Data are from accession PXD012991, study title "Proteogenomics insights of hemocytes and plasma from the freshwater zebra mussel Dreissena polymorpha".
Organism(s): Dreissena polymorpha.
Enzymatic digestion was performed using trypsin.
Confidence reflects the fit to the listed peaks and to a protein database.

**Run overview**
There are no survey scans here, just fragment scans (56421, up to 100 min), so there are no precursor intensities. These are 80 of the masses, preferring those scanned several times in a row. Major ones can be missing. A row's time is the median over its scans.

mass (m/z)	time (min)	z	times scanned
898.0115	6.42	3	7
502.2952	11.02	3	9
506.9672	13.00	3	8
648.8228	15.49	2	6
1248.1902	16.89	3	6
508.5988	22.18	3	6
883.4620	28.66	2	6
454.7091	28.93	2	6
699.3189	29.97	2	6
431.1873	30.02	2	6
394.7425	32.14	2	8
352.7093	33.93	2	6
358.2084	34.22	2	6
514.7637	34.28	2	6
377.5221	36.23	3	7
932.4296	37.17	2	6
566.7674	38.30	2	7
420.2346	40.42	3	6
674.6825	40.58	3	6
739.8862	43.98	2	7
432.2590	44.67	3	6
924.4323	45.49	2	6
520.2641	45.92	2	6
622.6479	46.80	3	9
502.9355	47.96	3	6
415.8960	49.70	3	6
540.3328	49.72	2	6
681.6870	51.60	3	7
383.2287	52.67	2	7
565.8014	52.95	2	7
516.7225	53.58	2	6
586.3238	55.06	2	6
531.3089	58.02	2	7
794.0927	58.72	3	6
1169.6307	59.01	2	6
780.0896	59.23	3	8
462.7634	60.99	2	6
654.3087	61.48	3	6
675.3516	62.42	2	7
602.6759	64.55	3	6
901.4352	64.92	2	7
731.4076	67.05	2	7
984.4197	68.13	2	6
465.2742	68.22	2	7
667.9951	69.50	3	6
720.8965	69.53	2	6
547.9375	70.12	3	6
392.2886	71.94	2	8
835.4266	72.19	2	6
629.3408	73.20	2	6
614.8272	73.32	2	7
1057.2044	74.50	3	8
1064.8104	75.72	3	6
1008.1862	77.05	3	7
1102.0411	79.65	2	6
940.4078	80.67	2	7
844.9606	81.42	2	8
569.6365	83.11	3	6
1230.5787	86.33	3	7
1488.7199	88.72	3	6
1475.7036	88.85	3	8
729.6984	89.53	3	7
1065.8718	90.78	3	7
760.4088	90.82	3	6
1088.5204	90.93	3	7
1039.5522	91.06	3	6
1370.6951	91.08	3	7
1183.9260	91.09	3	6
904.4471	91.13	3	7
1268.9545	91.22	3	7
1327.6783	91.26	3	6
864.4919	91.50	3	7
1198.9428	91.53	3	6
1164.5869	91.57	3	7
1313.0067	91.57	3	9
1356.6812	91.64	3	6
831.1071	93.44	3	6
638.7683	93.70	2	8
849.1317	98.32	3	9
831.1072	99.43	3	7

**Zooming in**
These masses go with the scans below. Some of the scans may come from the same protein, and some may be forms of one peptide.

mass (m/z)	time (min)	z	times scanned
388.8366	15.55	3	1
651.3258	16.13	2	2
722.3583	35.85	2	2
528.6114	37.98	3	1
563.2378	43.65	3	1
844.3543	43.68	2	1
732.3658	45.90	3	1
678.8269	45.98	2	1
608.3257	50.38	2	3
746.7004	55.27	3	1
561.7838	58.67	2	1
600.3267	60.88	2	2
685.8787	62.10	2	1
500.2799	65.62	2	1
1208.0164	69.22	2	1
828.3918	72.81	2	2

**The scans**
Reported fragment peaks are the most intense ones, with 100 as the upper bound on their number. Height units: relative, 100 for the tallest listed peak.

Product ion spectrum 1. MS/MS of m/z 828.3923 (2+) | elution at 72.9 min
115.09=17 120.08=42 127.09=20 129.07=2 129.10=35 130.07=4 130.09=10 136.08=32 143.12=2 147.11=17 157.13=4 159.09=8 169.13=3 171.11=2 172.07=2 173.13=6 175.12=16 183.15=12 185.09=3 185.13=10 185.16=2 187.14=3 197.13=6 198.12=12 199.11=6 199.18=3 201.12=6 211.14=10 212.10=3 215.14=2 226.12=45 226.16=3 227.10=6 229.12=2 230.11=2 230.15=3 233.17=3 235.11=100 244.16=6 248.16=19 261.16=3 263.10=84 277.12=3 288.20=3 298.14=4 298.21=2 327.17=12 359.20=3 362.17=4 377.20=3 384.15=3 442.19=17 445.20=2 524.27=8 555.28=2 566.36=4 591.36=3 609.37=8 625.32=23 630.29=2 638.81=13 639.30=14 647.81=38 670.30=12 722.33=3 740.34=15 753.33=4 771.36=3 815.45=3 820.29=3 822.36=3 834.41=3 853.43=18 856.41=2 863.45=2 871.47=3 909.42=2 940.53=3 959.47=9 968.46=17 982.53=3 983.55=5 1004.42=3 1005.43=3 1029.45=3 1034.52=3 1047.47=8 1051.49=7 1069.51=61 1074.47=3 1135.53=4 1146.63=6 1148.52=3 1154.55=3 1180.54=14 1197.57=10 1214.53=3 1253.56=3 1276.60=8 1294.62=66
Candidate sequences:
1. DFVPQTDLDTFETK (very strong)
Peak annotations: y1 = 147.11; y2 = 248.16; y3 = 377.20; y4 = 524.27; y5 = 625.32; y6 = 740.34; y7 = 853.43; y8 = 968.46; y9 = 1069.51; y10 = 1197.57; y11 = 1294.62; y11++ = 647.81; b2 = 263.10; b3 = 362.17; y1-H2O = 129.10; y1-NH3 = 130.09; y2-H2O = 230.15; y3-H2O = 359.20; y6-H2O = 722.33; y9-H2O = 1051.49; y10-NH3 = 1180.54; y11-H2O = 1276.60; y11-H2O++ = 638.81; y11-NH3++ = 639.30; a2 = 235.11; int VP-CO = 169.13; int VP = 197.13; int PQ-CO = 198.12; int DL-CO = 201.12; int QT-H2O = 212.10; int PQ = 226.12; int DL = 229.12; int QT = 230.11; int FE = 277.12; int PQT = 327.17; int PQTD = 442.19; int TDLD = 445.20; int PQTDLD = 670.30; F immonium = 120.08

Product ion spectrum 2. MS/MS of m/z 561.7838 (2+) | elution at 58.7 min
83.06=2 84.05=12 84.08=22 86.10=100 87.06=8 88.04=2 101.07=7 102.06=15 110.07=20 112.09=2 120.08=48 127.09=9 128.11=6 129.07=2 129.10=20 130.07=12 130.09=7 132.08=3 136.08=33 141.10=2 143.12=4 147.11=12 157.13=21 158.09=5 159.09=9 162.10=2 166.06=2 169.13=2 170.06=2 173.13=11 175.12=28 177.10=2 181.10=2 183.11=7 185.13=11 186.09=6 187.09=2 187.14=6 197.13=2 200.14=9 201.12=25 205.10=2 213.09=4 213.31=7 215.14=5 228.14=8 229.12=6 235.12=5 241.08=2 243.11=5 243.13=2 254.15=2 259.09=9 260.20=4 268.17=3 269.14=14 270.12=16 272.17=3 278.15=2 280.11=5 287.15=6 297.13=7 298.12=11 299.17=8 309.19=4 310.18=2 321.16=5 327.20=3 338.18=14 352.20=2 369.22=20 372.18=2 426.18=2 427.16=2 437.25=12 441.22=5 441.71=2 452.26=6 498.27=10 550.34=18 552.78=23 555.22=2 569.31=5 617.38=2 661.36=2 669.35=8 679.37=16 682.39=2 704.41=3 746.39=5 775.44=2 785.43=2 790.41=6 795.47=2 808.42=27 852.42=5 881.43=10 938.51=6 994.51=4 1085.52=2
Candidate sequences:
1. QWEELVYR (very strong)
Peak annotations: y1 = 175.12; y2 = 338.18; y3 = 437.25; y4 = 550.34; y5 = 679.37; y6 = 808.42; y1-NH3 = 158.09; y2-NH3 = 321.16; y6-H2O = 790.41; b2-H2O = 297.13; b2-NH3 = 298.12; b3-H2O = 426.18; b3-NH3 = 427.16; b4-H2O = 555.22; a1 = 101.07; a2 = 287.15; parent-H2O++ = 552.78; int EEL = 372.18; E-H2O immonium = 84.05; L/I immonium = 86.10; E immonium = 102.06; R-NH3 immonium = 112.09; Y immonium = 136.08; W immonium = 159.09

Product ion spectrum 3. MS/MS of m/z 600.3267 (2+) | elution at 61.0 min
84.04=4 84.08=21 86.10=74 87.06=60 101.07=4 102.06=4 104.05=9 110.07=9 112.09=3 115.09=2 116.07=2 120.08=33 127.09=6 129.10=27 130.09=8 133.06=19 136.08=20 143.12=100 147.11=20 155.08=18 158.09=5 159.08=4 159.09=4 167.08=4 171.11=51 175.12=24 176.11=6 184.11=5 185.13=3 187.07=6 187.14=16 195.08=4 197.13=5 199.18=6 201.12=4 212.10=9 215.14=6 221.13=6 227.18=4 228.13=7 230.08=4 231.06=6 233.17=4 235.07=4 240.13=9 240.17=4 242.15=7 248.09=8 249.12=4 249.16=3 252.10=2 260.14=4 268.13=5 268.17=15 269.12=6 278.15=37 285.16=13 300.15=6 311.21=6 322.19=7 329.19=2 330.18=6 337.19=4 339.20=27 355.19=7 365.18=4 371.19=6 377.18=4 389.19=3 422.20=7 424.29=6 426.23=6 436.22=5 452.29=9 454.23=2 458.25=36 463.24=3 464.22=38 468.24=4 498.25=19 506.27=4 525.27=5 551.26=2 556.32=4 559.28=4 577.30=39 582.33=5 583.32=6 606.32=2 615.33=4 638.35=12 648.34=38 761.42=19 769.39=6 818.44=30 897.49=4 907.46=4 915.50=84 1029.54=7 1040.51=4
Candidate sequences:
1. GLNPGLAIGEMK (very strong)
Peak annotations: y1 = 147.11; y2 = 278.15; y4 = 464.22; y5 = 577.30; y6 = 648.34; y7 = 761.42; y8 = 818.44; y9 = 915.50; y9++ = 458.25; y10 = 1029.54; b2 = 171.11; b3 = 285.16; y1-H2O = 129.10; y1-NH3 = 130.09; y2-H2O = 260.14; y3-H2O = 389.19; y9-H2O = 897.49; y10-H2O++ = 506.27; b3-NH3 = 268.13; b4-NH3 = 365.18; b5-NH3 = 422.20; b7-NH3 = 606.32; a2 = 143.12; int PG-CO = 127.09; int PG = 155.08; int GE-CO = 159.08; int NP-CO = 184.11; int LA = 185.13; int GE = 187.07; int NP = 212.10; int LN = 228.13; int GLA = 242.15; int PGL = 268.17; int NPG = 269.12; int IGE = 300.15; int PGLA = 339.20; int AIGE = 371.19; int PGLAI = 452.29; E-H2O immonium = 84.04; K-NH3 immonium = 84.08; L/I immonium = 86.10; N immonium = 87.06; E immonium = 102.06; M immonium = 104.05

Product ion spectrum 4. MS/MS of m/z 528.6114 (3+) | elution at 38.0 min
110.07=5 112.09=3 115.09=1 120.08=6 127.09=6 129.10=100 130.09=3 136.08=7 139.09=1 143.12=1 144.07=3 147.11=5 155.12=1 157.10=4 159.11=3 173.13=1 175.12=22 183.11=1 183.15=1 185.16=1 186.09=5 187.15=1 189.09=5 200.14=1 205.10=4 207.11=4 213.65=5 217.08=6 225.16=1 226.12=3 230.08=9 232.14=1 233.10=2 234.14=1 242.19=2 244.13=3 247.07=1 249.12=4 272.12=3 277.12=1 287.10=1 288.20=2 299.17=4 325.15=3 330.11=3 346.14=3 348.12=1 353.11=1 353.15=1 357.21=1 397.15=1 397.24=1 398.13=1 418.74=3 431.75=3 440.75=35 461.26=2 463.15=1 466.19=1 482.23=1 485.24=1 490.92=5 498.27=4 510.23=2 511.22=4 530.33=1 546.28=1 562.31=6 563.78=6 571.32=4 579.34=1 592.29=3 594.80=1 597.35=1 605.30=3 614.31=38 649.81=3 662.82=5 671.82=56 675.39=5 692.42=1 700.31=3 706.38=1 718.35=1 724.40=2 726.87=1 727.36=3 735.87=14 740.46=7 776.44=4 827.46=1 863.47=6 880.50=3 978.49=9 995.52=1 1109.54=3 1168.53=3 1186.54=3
Candidate sequences:
1. IKDTMDSTLTFRR (very strong)
Peak annotations: y1 = 175.12; y4 = 579.34; y5 = 692.42; y6++ = 397.24; y7 = 880.50; y7++ = 440.75; y8 = 995.52; y8++ = 498.27; y9++ = 563.78; y10++ = 614.31; y11++ = 671.82; y12++ = 735.87; y12+++ = 490.92; b2 = 242.19; b3 = 357.21; y3-NH3 = 461.26; y4-NH3 = 562.31; y5-NH3 = 675.39; y6-NH3 = 776.44; y7-NH3 = 863.47; y7-H2O++ = 431.75; y8-NH3 = 978.49; y9-NH3 = 1109.54; y10-H2O++ = 605.30; y11-H2O++ = 662.82; y12-H2O++ = 726.87; y12-NH3++ = 727.36; b2-NH3 = 225.16; int ST = 189.09; int TM-CO = 205.10; int DT = 217.08; int TM = 233.10; int KD = 244.13; int MD = 247.07; int TF = 249.12; int DTM-H2O = 330.11; int DTM = 348.12; int DTMD = 463.15; R-NH3 immonium = 112.09; F immonium = 120.08

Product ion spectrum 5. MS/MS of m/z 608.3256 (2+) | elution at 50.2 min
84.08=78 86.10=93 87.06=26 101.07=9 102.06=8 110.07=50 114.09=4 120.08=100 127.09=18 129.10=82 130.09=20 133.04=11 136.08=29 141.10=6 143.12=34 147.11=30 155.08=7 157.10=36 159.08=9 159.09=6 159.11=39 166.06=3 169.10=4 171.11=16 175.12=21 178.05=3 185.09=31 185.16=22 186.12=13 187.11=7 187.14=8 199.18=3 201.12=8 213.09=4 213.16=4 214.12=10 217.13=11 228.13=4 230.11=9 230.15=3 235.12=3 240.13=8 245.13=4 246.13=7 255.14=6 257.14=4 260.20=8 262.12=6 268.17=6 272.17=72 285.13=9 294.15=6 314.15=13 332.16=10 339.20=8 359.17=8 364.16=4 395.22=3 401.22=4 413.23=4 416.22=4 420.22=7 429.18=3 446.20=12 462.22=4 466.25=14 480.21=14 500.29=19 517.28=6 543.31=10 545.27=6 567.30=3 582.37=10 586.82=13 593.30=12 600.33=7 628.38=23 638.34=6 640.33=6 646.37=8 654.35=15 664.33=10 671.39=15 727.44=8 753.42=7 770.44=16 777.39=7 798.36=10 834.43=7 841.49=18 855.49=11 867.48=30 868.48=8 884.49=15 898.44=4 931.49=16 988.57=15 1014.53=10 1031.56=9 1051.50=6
Compared with scan 3, the neutral mass is about 16.00 Da heavier. Shared peaks include scan 3's b2 and y1. Moved by the same mass: that scan's y2 to 294.15, y4 to 480.21, y5 to 593.30, y6 to 664.33, y9 to 931.49.
Candidate sequences:
1. GLNPGLAIGEM[Oxidation]K (very strong)
Peak annotations: y1 = 147.11; y2 = 294.15; y4 = 480.21; y5 = 593.30; y6 = 664.33; y9 = 931.49; y9++ = 466.25; b2 = 171.11; y1-H2O = 129.10; y1-NH3 = 130.09; y2-CH4SO = 230.15; y4-CH4SO = 416.22; y6-CH4SO = 600.33; y8-CH4SO = 770.44; a2 = 143.12; K-NH3 immonium = 84.08; L/I immonium = 86.10; N immonium = 87.06; E immonium = 102.06

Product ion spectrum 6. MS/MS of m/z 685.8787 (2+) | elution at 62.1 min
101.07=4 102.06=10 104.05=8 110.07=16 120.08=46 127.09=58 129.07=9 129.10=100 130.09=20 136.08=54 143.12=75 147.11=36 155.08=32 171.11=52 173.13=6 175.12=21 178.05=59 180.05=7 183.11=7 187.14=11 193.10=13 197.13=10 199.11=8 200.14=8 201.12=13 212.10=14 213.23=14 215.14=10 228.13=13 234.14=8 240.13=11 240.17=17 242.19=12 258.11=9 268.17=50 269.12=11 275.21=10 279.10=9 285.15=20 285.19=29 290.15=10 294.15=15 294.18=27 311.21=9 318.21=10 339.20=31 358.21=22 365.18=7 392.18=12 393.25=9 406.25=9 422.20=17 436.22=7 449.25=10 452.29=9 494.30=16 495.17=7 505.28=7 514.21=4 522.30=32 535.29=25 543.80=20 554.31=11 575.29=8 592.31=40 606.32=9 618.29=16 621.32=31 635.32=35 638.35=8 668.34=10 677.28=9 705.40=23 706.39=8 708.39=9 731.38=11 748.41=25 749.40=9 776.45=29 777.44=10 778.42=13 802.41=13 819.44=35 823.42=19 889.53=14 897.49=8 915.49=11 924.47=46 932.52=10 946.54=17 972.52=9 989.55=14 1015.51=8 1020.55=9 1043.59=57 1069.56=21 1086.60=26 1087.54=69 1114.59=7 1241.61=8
Against scan 3, the neutral mass is about 171.10 Da heavier. Recurring here: scan 3's b2, b3 and y1. Shifted by that mass: that scan's y2 to 449.25 (y3 here), y4 to 635.32 (y5 here), y5 to 748.41 (y6 here), y6 to 819.44 (y7 here), y7 to 932.52 (y8 here).
Candidate sequences:
1. GLNPGLAIGEMK[Carbamyl]K (moderate)
Peak annotations: y1 = 147.11; y2 = 318.21; y3 = 449.25; y5 = 635.32; y6 = 748.41; y7 = 819.44; y8 = 932.52; y9 = 989.55; y10 = 1086.60; y10++ = 543.80; b2 = 171.11; b3 = 285.15; y1-H2O = 129.10; y1-NH3 = 130.09; y5-NH3 = 618.29; y6-NH3 = 731.38; y7-NH3 = 802.41; y8-NH3 = 915.49; y9-NH3 = 972.52; y10-NH3 = 1069.56; y11-NH3++ = 592.31; b4-NH3 = 365.18; b5-NH3 = 422.20; b6-NH3 = 535.29; b7-NH3 = 606.32; a2 = 143.12; int PGL = 268.17; int NPG = 269.12; int PGLA = 339.20; int PGLAI = 452.29; E immonium = 102.06; M immonium = 104.05

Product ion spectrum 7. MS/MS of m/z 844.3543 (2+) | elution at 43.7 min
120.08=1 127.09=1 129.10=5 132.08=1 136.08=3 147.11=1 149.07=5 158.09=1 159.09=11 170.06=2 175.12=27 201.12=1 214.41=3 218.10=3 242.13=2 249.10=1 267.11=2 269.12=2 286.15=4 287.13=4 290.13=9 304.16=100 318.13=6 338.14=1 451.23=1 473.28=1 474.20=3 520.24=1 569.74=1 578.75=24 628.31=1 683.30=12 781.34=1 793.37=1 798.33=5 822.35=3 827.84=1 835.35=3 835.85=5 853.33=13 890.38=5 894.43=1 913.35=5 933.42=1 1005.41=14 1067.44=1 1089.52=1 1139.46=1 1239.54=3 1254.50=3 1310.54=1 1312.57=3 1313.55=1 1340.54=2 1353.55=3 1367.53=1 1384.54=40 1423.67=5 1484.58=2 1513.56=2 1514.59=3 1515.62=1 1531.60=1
Candidate sequences:
1. WMVDSRDDYTDER (very strong)
Peak annotations: y1 = 175.12; y2 = 304.16; y4 = 520.24; y5 = 683.30; y6 = 798.33; y7 = 913.35; y9++ = 578.75; b2 = 318.13; b7 = 890.38; b8 = 1005.41; b11 = 1384.54; y1-NH3 = 158.09; y2-H2O = 286.15; y2-NH3 = 287.13; y9-NH3 = 1139.46; y9-H2O++ = 569.74; y11-NH3 = 1353.55; b11-NH3 = 1367.53; a2 = 290.13; parent-H2O++ = 835.35; int DSRD = 474.20; Y immonium = 136.08; W immonium = 159.09; parent-H2O++ iso1 = 835.85

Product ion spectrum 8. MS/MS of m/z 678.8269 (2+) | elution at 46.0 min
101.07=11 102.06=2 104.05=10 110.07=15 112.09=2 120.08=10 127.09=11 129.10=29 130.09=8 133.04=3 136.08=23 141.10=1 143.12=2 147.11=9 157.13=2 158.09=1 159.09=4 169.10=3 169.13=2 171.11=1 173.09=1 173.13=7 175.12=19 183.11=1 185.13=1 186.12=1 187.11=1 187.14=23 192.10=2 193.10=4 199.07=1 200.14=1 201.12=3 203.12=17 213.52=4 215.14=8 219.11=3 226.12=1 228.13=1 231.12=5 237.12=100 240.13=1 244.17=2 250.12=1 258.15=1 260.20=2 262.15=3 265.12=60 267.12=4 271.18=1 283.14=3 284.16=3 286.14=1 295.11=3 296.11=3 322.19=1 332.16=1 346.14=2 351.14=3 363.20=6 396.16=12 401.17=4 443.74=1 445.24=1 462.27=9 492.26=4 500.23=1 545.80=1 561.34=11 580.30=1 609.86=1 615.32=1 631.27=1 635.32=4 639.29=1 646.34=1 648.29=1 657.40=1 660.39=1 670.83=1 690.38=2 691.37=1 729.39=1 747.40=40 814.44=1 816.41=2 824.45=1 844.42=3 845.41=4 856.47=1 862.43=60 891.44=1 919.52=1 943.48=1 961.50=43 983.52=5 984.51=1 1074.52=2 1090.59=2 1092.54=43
Candidate sequences:
1. TYMVDGEVVTSR (very strong)
Peak annotations: y1 = 175.12; y2 = 262.15; y3 = 363.20; y4 = 462.27; y5 = 561.34; y6 = 690.38; y7 = 747.40; y8 = 862.43; y9 = 961.50; y10 = 1092.54; b2 = 265.12; b3 = 396.16; y1-NH3 = 158.09; y4-NH3 = 445.24; y7-H2O = 729.39; y8-H2O = 844.42; y9-H2O = 943.48; y10-H2O = 1074.52; a2 = 237.12; int VT-CO = 173.13; int VT-H2O = 183.11; int VT = 201.12; int MV-CO = 203.12; int MV = 231.12; int YM-CO = 267.12; int GEV = 286.14; int YM = 295.11; int VDGE = 401.17; E immonium = 102.06; M immonium = 104.05; R-NH3 immonium = 112.09; Y immonium = 136.08

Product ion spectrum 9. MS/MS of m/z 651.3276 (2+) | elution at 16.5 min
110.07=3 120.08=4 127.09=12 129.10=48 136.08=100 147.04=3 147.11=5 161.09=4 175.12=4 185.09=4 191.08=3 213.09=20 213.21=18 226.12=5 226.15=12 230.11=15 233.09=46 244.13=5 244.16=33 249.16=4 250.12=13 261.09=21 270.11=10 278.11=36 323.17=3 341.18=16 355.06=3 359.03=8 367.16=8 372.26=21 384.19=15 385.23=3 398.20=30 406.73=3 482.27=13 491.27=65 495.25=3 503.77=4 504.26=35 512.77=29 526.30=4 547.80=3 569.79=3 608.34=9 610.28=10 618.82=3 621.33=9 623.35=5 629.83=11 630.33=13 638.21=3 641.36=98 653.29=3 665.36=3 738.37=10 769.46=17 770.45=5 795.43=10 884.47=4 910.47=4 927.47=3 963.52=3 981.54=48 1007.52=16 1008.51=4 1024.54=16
Candidate sequences: unknown

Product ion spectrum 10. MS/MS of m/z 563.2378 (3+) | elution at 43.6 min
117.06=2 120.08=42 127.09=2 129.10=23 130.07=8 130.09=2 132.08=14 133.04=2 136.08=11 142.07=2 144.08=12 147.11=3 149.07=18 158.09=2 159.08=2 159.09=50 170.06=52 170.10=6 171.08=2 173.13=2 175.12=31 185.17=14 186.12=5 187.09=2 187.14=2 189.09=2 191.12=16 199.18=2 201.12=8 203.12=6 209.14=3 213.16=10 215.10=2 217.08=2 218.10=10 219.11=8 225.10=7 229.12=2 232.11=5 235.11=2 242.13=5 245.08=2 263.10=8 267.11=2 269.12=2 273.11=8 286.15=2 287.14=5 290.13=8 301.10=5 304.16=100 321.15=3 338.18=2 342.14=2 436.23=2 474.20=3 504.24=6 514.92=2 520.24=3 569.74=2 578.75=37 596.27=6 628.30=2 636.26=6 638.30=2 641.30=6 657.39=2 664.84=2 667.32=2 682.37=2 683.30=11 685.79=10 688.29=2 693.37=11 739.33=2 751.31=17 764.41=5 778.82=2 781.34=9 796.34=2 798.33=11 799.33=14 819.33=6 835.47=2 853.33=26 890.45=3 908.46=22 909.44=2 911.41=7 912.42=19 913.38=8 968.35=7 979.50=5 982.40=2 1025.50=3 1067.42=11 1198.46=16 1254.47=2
Same neutral mass as scan 7, at another charge and at about the same time. Recurring here: that scan's y1, y2, y4, y5, y6 and y9++.
Candidate sequences:
1. WMVDSRDDYTDER (very strong)
Peak annotations: y1 = 175.12; y2 = 304.16; y4 = 520.24; y5 = 683.30; y6 = 798.33; y9++ = 578.75; y10++ = 636.26; y11++ = 685.79; y12++ = 751.31; y1-NH3 = 158.09; y2-H2O = 286.15; y2-NH3 = 287.14; y9-H2O++ = 569.74; a2 = 290.13; int DSRD = 474.20; Y immonium = 136.08; W immonium = 159.09

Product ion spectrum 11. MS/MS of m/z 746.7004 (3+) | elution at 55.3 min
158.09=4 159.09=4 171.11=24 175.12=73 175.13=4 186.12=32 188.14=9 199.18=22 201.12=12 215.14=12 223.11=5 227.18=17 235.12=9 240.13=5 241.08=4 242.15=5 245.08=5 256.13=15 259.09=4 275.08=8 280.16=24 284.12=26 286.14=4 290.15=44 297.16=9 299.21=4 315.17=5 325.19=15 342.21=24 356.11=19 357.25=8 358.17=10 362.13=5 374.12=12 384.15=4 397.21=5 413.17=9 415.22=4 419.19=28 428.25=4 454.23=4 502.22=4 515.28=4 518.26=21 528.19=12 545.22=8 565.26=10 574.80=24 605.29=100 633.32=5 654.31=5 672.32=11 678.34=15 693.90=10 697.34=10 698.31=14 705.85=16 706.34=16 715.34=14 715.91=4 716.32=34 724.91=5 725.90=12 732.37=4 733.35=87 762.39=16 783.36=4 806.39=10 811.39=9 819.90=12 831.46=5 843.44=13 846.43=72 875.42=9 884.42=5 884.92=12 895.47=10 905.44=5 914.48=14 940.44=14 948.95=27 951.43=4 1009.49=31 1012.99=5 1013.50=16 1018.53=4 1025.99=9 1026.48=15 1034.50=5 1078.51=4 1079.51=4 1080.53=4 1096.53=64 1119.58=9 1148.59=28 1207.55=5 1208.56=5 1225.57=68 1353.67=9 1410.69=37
Candidate sequences:
1. GIK[Carbamyl]EEDIGKESYLQSVEDR (strong)
Peak annotations: y1 = 175.12; y2 = 290.15; y3 = 419.19; y4 = 518.26; y5 = 605.29; y6 = 733.35; y7 = 846.43; y8 = 1009.49; y9 = 1096.53; y10 = 1225.57; y11 = 1353.67; y12 = 1410.69; y12++ = 705.85; y13++ = 762.39; y14++ = 819.90; y15++ = 884.42; y16++ = 948.95; y17++ = 1034.50; b2 = 171.11; b3 = 342.21; b6++ = 358.17; y1-NH3 = 158.09; y6-H2O = 715.34; y6-NH3 = 716.32; y9-H2O = 1078.51; y10-H2O = 1207.55; y12-NH3++ = 697.34; y15-H2O++ = 875.42; y16-NH3++ = 940.44; y17-NH3++ = 1025.99; b3-NH3 = 325.19; b4-NH3 = 454.23; b7-NH3 = 811.39; int GK = 186.12; int EE-H2O = 241.08; int LQ = 242.15; int ED = 245.08; int EE = 259.09; int DIG = 286.14; int GKE-H2O = 297.16; int IGK = 299.21; int GKE = 315.17; int EED-H2O = 356.11; int EED = 374.12; int IGKE = 428.25; int K[Carbamyl]EED = 545.22; y17-NH3++ iso1 = 1026.48; y9-H2O iso1 = 1079.51; y10-H2O iso1 = 1208.56

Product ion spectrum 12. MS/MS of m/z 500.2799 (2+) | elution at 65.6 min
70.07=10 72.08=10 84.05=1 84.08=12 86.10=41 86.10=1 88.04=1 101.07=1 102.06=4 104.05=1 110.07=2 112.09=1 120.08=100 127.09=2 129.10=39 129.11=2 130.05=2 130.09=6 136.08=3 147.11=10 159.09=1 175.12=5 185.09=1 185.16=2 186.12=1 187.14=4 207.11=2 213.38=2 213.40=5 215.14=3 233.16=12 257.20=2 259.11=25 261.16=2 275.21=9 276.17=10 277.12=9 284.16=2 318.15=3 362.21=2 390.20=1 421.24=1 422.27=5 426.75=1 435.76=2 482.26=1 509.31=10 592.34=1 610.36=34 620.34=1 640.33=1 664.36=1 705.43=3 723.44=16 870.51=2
Candidate sequences:
1. [Acetyl]-SFLTSFKK (very strong)
Peak annotations: y1 = 147.11; y2 = 275.21; y3 = 422.27; y4 = 509.31; y5 = 610.36; y6 = 723.44; y7 = 870.51; y7++ = 435.76; b1 = 130.05; b2 = 277.12; b3 = 390.20; y1-H2O = 129.10; y1-NH3 = 130.09; y2-H2O = 257.20; y5-H2O = 592.34; y6-H2O = 705.43; y7-H2O++ = 426.75; b2-H2O = 259.11; a1 = 102.06; int LT-CO = 187.14; int LT = 215.14; int FL-CO = 233.16; int FL = 261.16; int FK = 276.17; K-NH3 immonium = 84.08; L/I immonium = 86.10; F immonium = 120.08

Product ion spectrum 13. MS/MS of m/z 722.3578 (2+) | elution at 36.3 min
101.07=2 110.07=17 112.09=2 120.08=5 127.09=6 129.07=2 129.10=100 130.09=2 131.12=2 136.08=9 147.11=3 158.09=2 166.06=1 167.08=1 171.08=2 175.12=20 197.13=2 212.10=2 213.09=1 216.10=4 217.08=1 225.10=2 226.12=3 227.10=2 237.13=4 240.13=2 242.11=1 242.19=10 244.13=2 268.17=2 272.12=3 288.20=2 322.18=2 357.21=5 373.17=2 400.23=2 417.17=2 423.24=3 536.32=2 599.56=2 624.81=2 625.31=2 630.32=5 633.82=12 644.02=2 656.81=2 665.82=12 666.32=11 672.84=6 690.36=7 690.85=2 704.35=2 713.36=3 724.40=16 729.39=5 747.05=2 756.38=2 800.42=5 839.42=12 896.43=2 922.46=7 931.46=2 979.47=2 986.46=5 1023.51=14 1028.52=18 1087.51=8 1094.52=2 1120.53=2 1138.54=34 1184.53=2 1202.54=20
Relative to scan 4, the neutral mass is about 140.11 Da lighter. The peaks in common include scan 4's b2, b3 and y1. Moved by the same mass, divided by the ion's charge: scan 4's y12++ to 665.82 (y11++ here).
Candidate sequences:
1. IKDTM[Oxidation]DSTLTFR (very strong)
Peak annotations: y1 = 175.12; y2 = 322.18; y3 = 423.24; y4 = 536.32; y6 = 724.40; y7 = 839.42; y8 = 986.46; y9 = 1087.51; y10 = 1202.54; y11++ = 665.82; b2 = 242.19; b3 = 357.21; y1-NH3 = 158.09; y8-CH4SO = 922.46; y9-CH4SO = 1023.51; y10-CH4SO = 1138.54; y10-H2O = 1184.53; y11-CH4SO++ = 633.82; y11-H2O++ = 656.81; parent-CH4SO++ = 690.36; parent-H2O++ = 713.36; R-NH3 immonium = 112.09; F immonium = 120.08

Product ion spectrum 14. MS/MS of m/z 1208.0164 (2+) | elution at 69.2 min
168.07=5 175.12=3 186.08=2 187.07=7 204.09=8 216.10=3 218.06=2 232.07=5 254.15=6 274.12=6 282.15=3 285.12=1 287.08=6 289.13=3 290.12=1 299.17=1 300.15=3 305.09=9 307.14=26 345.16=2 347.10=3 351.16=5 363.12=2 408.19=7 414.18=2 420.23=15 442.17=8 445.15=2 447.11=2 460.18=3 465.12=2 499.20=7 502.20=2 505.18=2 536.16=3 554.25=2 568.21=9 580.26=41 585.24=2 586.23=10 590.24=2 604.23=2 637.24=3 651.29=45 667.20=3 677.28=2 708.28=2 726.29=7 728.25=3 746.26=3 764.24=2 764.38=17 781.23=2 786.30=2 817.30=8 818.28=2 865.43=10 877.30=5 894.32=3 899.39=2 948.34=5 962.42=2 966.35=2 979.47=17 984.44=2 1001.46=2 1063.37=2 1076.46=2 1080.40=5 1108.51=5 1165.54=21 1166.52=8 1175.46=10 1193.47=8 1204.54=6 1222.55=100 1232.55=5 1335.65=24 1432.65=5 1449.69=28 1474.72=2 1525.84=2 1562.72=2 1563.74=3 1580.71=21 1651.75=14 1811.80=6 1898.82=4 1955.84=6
Candidate sequences:
1. EGIC[Carbamidomethyl]GSC[Carbamidomethyl]AMNIGGENTLAC[Carbamidomethyl]LC[Carbamidomethyl]K (very strong)
Peak annotations: y2 = 307.14; y3 = 420.23; y4 = 580.26; y5 = 651.29; y6 = 764.38; y7 = 865.43; y8 = 979.47; y9 = 1108.51; y10 = 1165.54; y11 = 1222.55; y12 = 1335.65; y13 = 1449.69; y14 = 1580.71; y15 = 1651.75; y16 = 1811.80; y17 = 1898.82; y18 = 1955.84; b2 = 187.07; b3 = 300.15; b4 = 460.18; b6 = 604.23; b9 = 966.35; b10 = 1080.40; b11 = 1193.47; y2-H2O = 289.13; y2-NH3 = 290.12; y11-H2O = 1204.54; y13-NH3 = 1432.65; y14-H2O = 1562.72; b3-H2O = 282.15; b4-H2O = 442.17; b5-H2O = 499.20; b6-H2O = 586.23; b7-H2O = 746.26; b8-H2O = 817.30; b9-H2O = 948.34; b10-NH3 = 1063.37; b11-H2O = 1175.46; int NT = 216.10; int C[Carbamidomethyl]G = 218.06; int C[Carbamidomethyl]A = 232.07; int IC[Carbamidomethyl] = 274.12; int C[Carbamidomethyl]GS-H2O = 287.08; int C[Carbamidomethyl]GS = 305.09; int LAC[Carbamidomethyl] = 345.16; int C[Carbamidomethyl]AM = 363.12

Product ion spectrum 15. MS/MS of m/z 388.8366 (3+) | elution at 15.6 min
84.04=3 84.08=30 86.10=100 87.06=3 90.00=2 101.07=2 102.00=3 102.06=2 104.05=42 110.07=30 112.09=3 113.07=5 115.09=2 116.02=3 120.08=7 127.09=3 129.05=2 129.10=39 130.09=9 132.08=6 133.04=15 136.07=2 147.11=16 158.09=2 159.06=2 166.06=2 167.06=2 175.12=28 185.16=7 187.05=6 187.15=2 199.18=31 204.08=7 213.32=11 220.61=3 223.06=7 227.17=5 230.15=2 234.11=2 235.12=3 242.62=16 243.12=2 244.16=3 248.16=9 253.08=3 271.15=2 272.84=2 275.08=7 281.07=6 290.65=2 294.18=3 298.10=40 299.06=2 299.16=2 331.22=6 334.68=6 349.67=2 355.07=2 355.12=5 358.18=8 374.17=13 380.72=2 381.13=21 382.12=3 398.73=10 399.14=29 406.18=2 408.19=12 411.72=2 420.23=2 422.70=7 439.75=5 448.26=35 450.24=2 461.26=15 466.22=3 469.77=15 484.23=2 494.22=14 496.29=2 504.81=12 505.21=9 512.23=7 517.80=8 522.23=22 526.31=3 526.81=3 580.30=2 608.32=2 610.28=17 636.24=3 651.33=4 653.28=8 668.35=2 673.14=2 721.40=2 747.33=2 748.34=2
Candidate sequences:
1. C[Carbamidomethyl]HTIMNC[Carbamidomethyl]TK (very strong)
Peak annotations: y1 = 147.11; y2 = 248.16; y3 = 408.19; y4 = 522.23; y5 = 653.28; b2 = 298.10; b3 = 399.14; b4 = 512.23; y1-H2O = 129.10; y1-NH3 = 130.09; y2-H2O = 230.15; y4-NH3 = 505.21; y5-NH3 = 636.24; y6-H2O = 748.34; b3-H2O = 381.13; b4-H2O = 494.22; a1 = 133.04; a4 = 484.23; int NC[Carbamidomethyl] = 275.08; K-NH3 immonium = 84.08; L/I immonium = 86.10; N immonium = 87.06; M immonium = 104.05; H immonium = 110.07

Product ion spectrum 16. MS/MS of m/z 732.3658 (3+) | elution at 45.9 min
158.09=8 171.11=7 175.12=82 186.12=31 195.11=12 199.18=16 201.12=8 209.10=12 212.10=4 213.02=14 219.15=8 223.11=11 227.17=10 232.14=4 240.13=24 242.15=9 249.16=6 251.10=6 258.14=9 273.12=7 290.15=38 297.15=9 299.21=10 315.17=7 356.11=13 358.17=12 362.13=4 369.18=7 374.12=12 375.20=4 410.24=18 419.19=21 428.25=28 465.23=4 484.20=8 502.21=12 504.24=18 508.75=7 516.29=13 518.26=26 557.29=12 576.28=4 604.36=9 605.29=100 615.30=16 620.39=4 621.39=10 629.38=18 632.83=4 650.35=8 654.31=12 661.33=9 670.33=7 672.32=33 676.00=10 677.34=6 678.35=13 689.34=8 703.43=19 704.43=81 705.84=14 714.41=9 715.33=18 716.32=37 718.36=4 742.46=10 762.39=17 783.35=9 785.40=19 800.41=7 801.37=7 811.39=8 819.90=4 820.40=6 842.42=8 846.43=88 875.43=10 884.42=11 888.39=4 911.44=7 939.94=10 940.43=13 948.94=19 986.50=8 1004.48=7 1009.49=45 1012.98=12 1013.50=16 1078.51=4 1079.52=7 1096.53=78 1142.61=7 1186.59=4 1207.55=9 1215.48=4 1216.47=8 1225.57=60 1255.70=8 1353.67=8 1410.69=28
Against scan 11, the neutral mass is about 43.00 Da lighter. The peaks in common include that scan's y10, y11, y12, y12++, y13++, y14++, y15++ and y16++. Shifted by that mass, divided by the ion's charge: that scan's b3 to 299.21, y17++ to 1012.98.
Candidate sequences:
1. GIKEEDIGKESYLQSVEDR (very strong)
Peak annotations: y1 = 175.12; y2 = 290.15; y3 = 419.19; y4 = 518.26; y5 = 605.29; y7 = 846.43; y8 = 1009.49; y9 = 1096.53; y10 = 1225.57; y11 = 1353.67; y11++ = 677.34; y12 = 1410.69; y12++ = 705.84; y13++ = 762.39; y14++ = 819.90; y15++ = 884.42; y16++ = 948.94; y17++ = 1012.98; b2 = 171.11; b3 = 299.21; b4 = 428.25; b5 = 557.29; b6 = 672.32; b7 = 785.40; b8 = 842.42; b11 = 1186.59; y1-NH3 = 158.09; y2-NH3 = 273.12; y6-H2O = 715.33; y6-NH3 = 716.32; y6-H2O++ = 358.17; y9-H2O = 1078.51; y10-H2O = 1207.55; y14-NH3++ = 811.39; y16-H2O++ = 939.94; y16-NH3++ = 940.43; y17-NH3++ = 1004.48; b4-H2O = 410.24; b6-H2O = 654.31; int GK = 186.12; int SY-CO = 223.11; int KE-H2O = 240.13; int LQ = 242.15; int SY = 251.10; int KE = 258.14; int GKE-H2O = 297.15; int GKE = 315.17; int EED-H2O = 356.11; int EED = 374.12; int KEED = 502.21; y14++ iso1 = 820.40

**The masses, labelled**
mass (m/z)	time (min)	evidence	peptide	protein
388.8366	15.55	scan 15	C[Carbamidomethyl]HTIMNC[Carbamidomethyl]TK	Succinate dehydrogenase [ubiquinone] iron-sulfur subunit, mitochondrial (A0A9D4JRV0)
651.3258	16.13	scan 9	unlabelled	-
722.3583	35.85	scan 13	IKDTM[Oxidation]DSTLTFR	Succinate dehydrogenase [ubiquinone] iron-sulfur subunit, mitochondrial (A0A9D4JRV0)
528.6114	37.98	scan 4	IKDTMDSTLTFRR	Succinate dehydrogenase [ubiquinone] iron-sulfur subunit, mitochondrial (A0A9D4JRV0)
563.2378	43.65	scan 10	WMVDSRDDYTDER	Succinate dehydrogenase [ubiquinone] iron-sulfur subunit, mitochondrial (A0A9D4JRV0)
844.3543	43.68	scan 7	WMVDSRDDYTDER	Succinate dehydrogenase [ubiquinone] iron-sulfur subunit, mitochondrial (A0A9D4JRV0)
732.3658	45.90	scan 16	GIKEEDIGKESYLQSVEDR	Succinate dehydrogenase [ubiquinone] iron-sulfur subunit, mitochondrial (A0A9D4JRV0)
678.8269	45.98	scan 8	TYMVDGEVVTSR	Protein kinase domain-containing protein (A0A9D4BTK8)
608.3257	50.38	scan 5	GLNPGLAIGEM[Oxidation]K	Succinate dehydrogenase [ubiquinone] iron-sulfur subunit, mitochondrial (A0A9D4JRV0)
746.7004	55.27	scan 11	GIK[Carbamyl]EEDIGKESYLQSVEDR	Succinate dehydrogenase [ubiquinone] iron-sulfur subunit, mitochondrial (A0A9D4JRV0)
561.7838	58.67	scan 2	QWEELVYR	Protein kinase domain-containing protein (A0A9D4BTK8)
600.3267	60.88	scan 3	GLNPGLAIGEMK	Succinate dehydrogenase [ubiquinone] iron-sulfur subunit, mitochondrial (A0A9D4JRV0)
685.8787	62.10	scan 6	GLNPGLAIGEMK[Carbamyl]K (uncertain)	Succinate dehydrogenase [ubiquinone] iron-sulfur subunit, mitochondrial (A0A9D4JRV0), if the peptide is right
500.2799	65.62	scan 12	[Acetyl]-SFLTSFKK	Protein kinase domain-containing protein (A0A9D4BTK8)
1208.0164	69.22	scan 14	EGIC[Carbamidomethyl]GSC[Carbamidomethyl]AMNIGGENTLAC[Carbamidomethyl]LC[Carbamidomethyl]K	Succinate dehydrogenase [ubiquinone] iron-sulfur subunit, mitochondrial (A0A9D4JRV0)
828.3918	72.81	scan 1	DFVPQTDLDTFETK	Protein kinase domain-containing protein (A0A9D4BTK8)

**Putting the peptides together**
- Scans 1, 2, 8 and 12: 4 peptides of Protein kinase domain-containing protein (DPMN_067471, A0A9D4BTK8). These scans cover residues 2-9, 791-804, 876-887 and 1210-1217 of its 1267 residues.
- Scans 3, 4, 5, 7, 10, 11, 13, 14, 15 and 16: 7 peptides of Succinate dehydrogenase [ubiquinone] iron-sulfur subunit, mitochondrial (DPMN_124049, A0A9D4JRV0). These scans cover residues 76-88, 92-113, 157-175, 216-228, 241-249 and 254-265 of its 286 residues. Scan 6 may belong here too.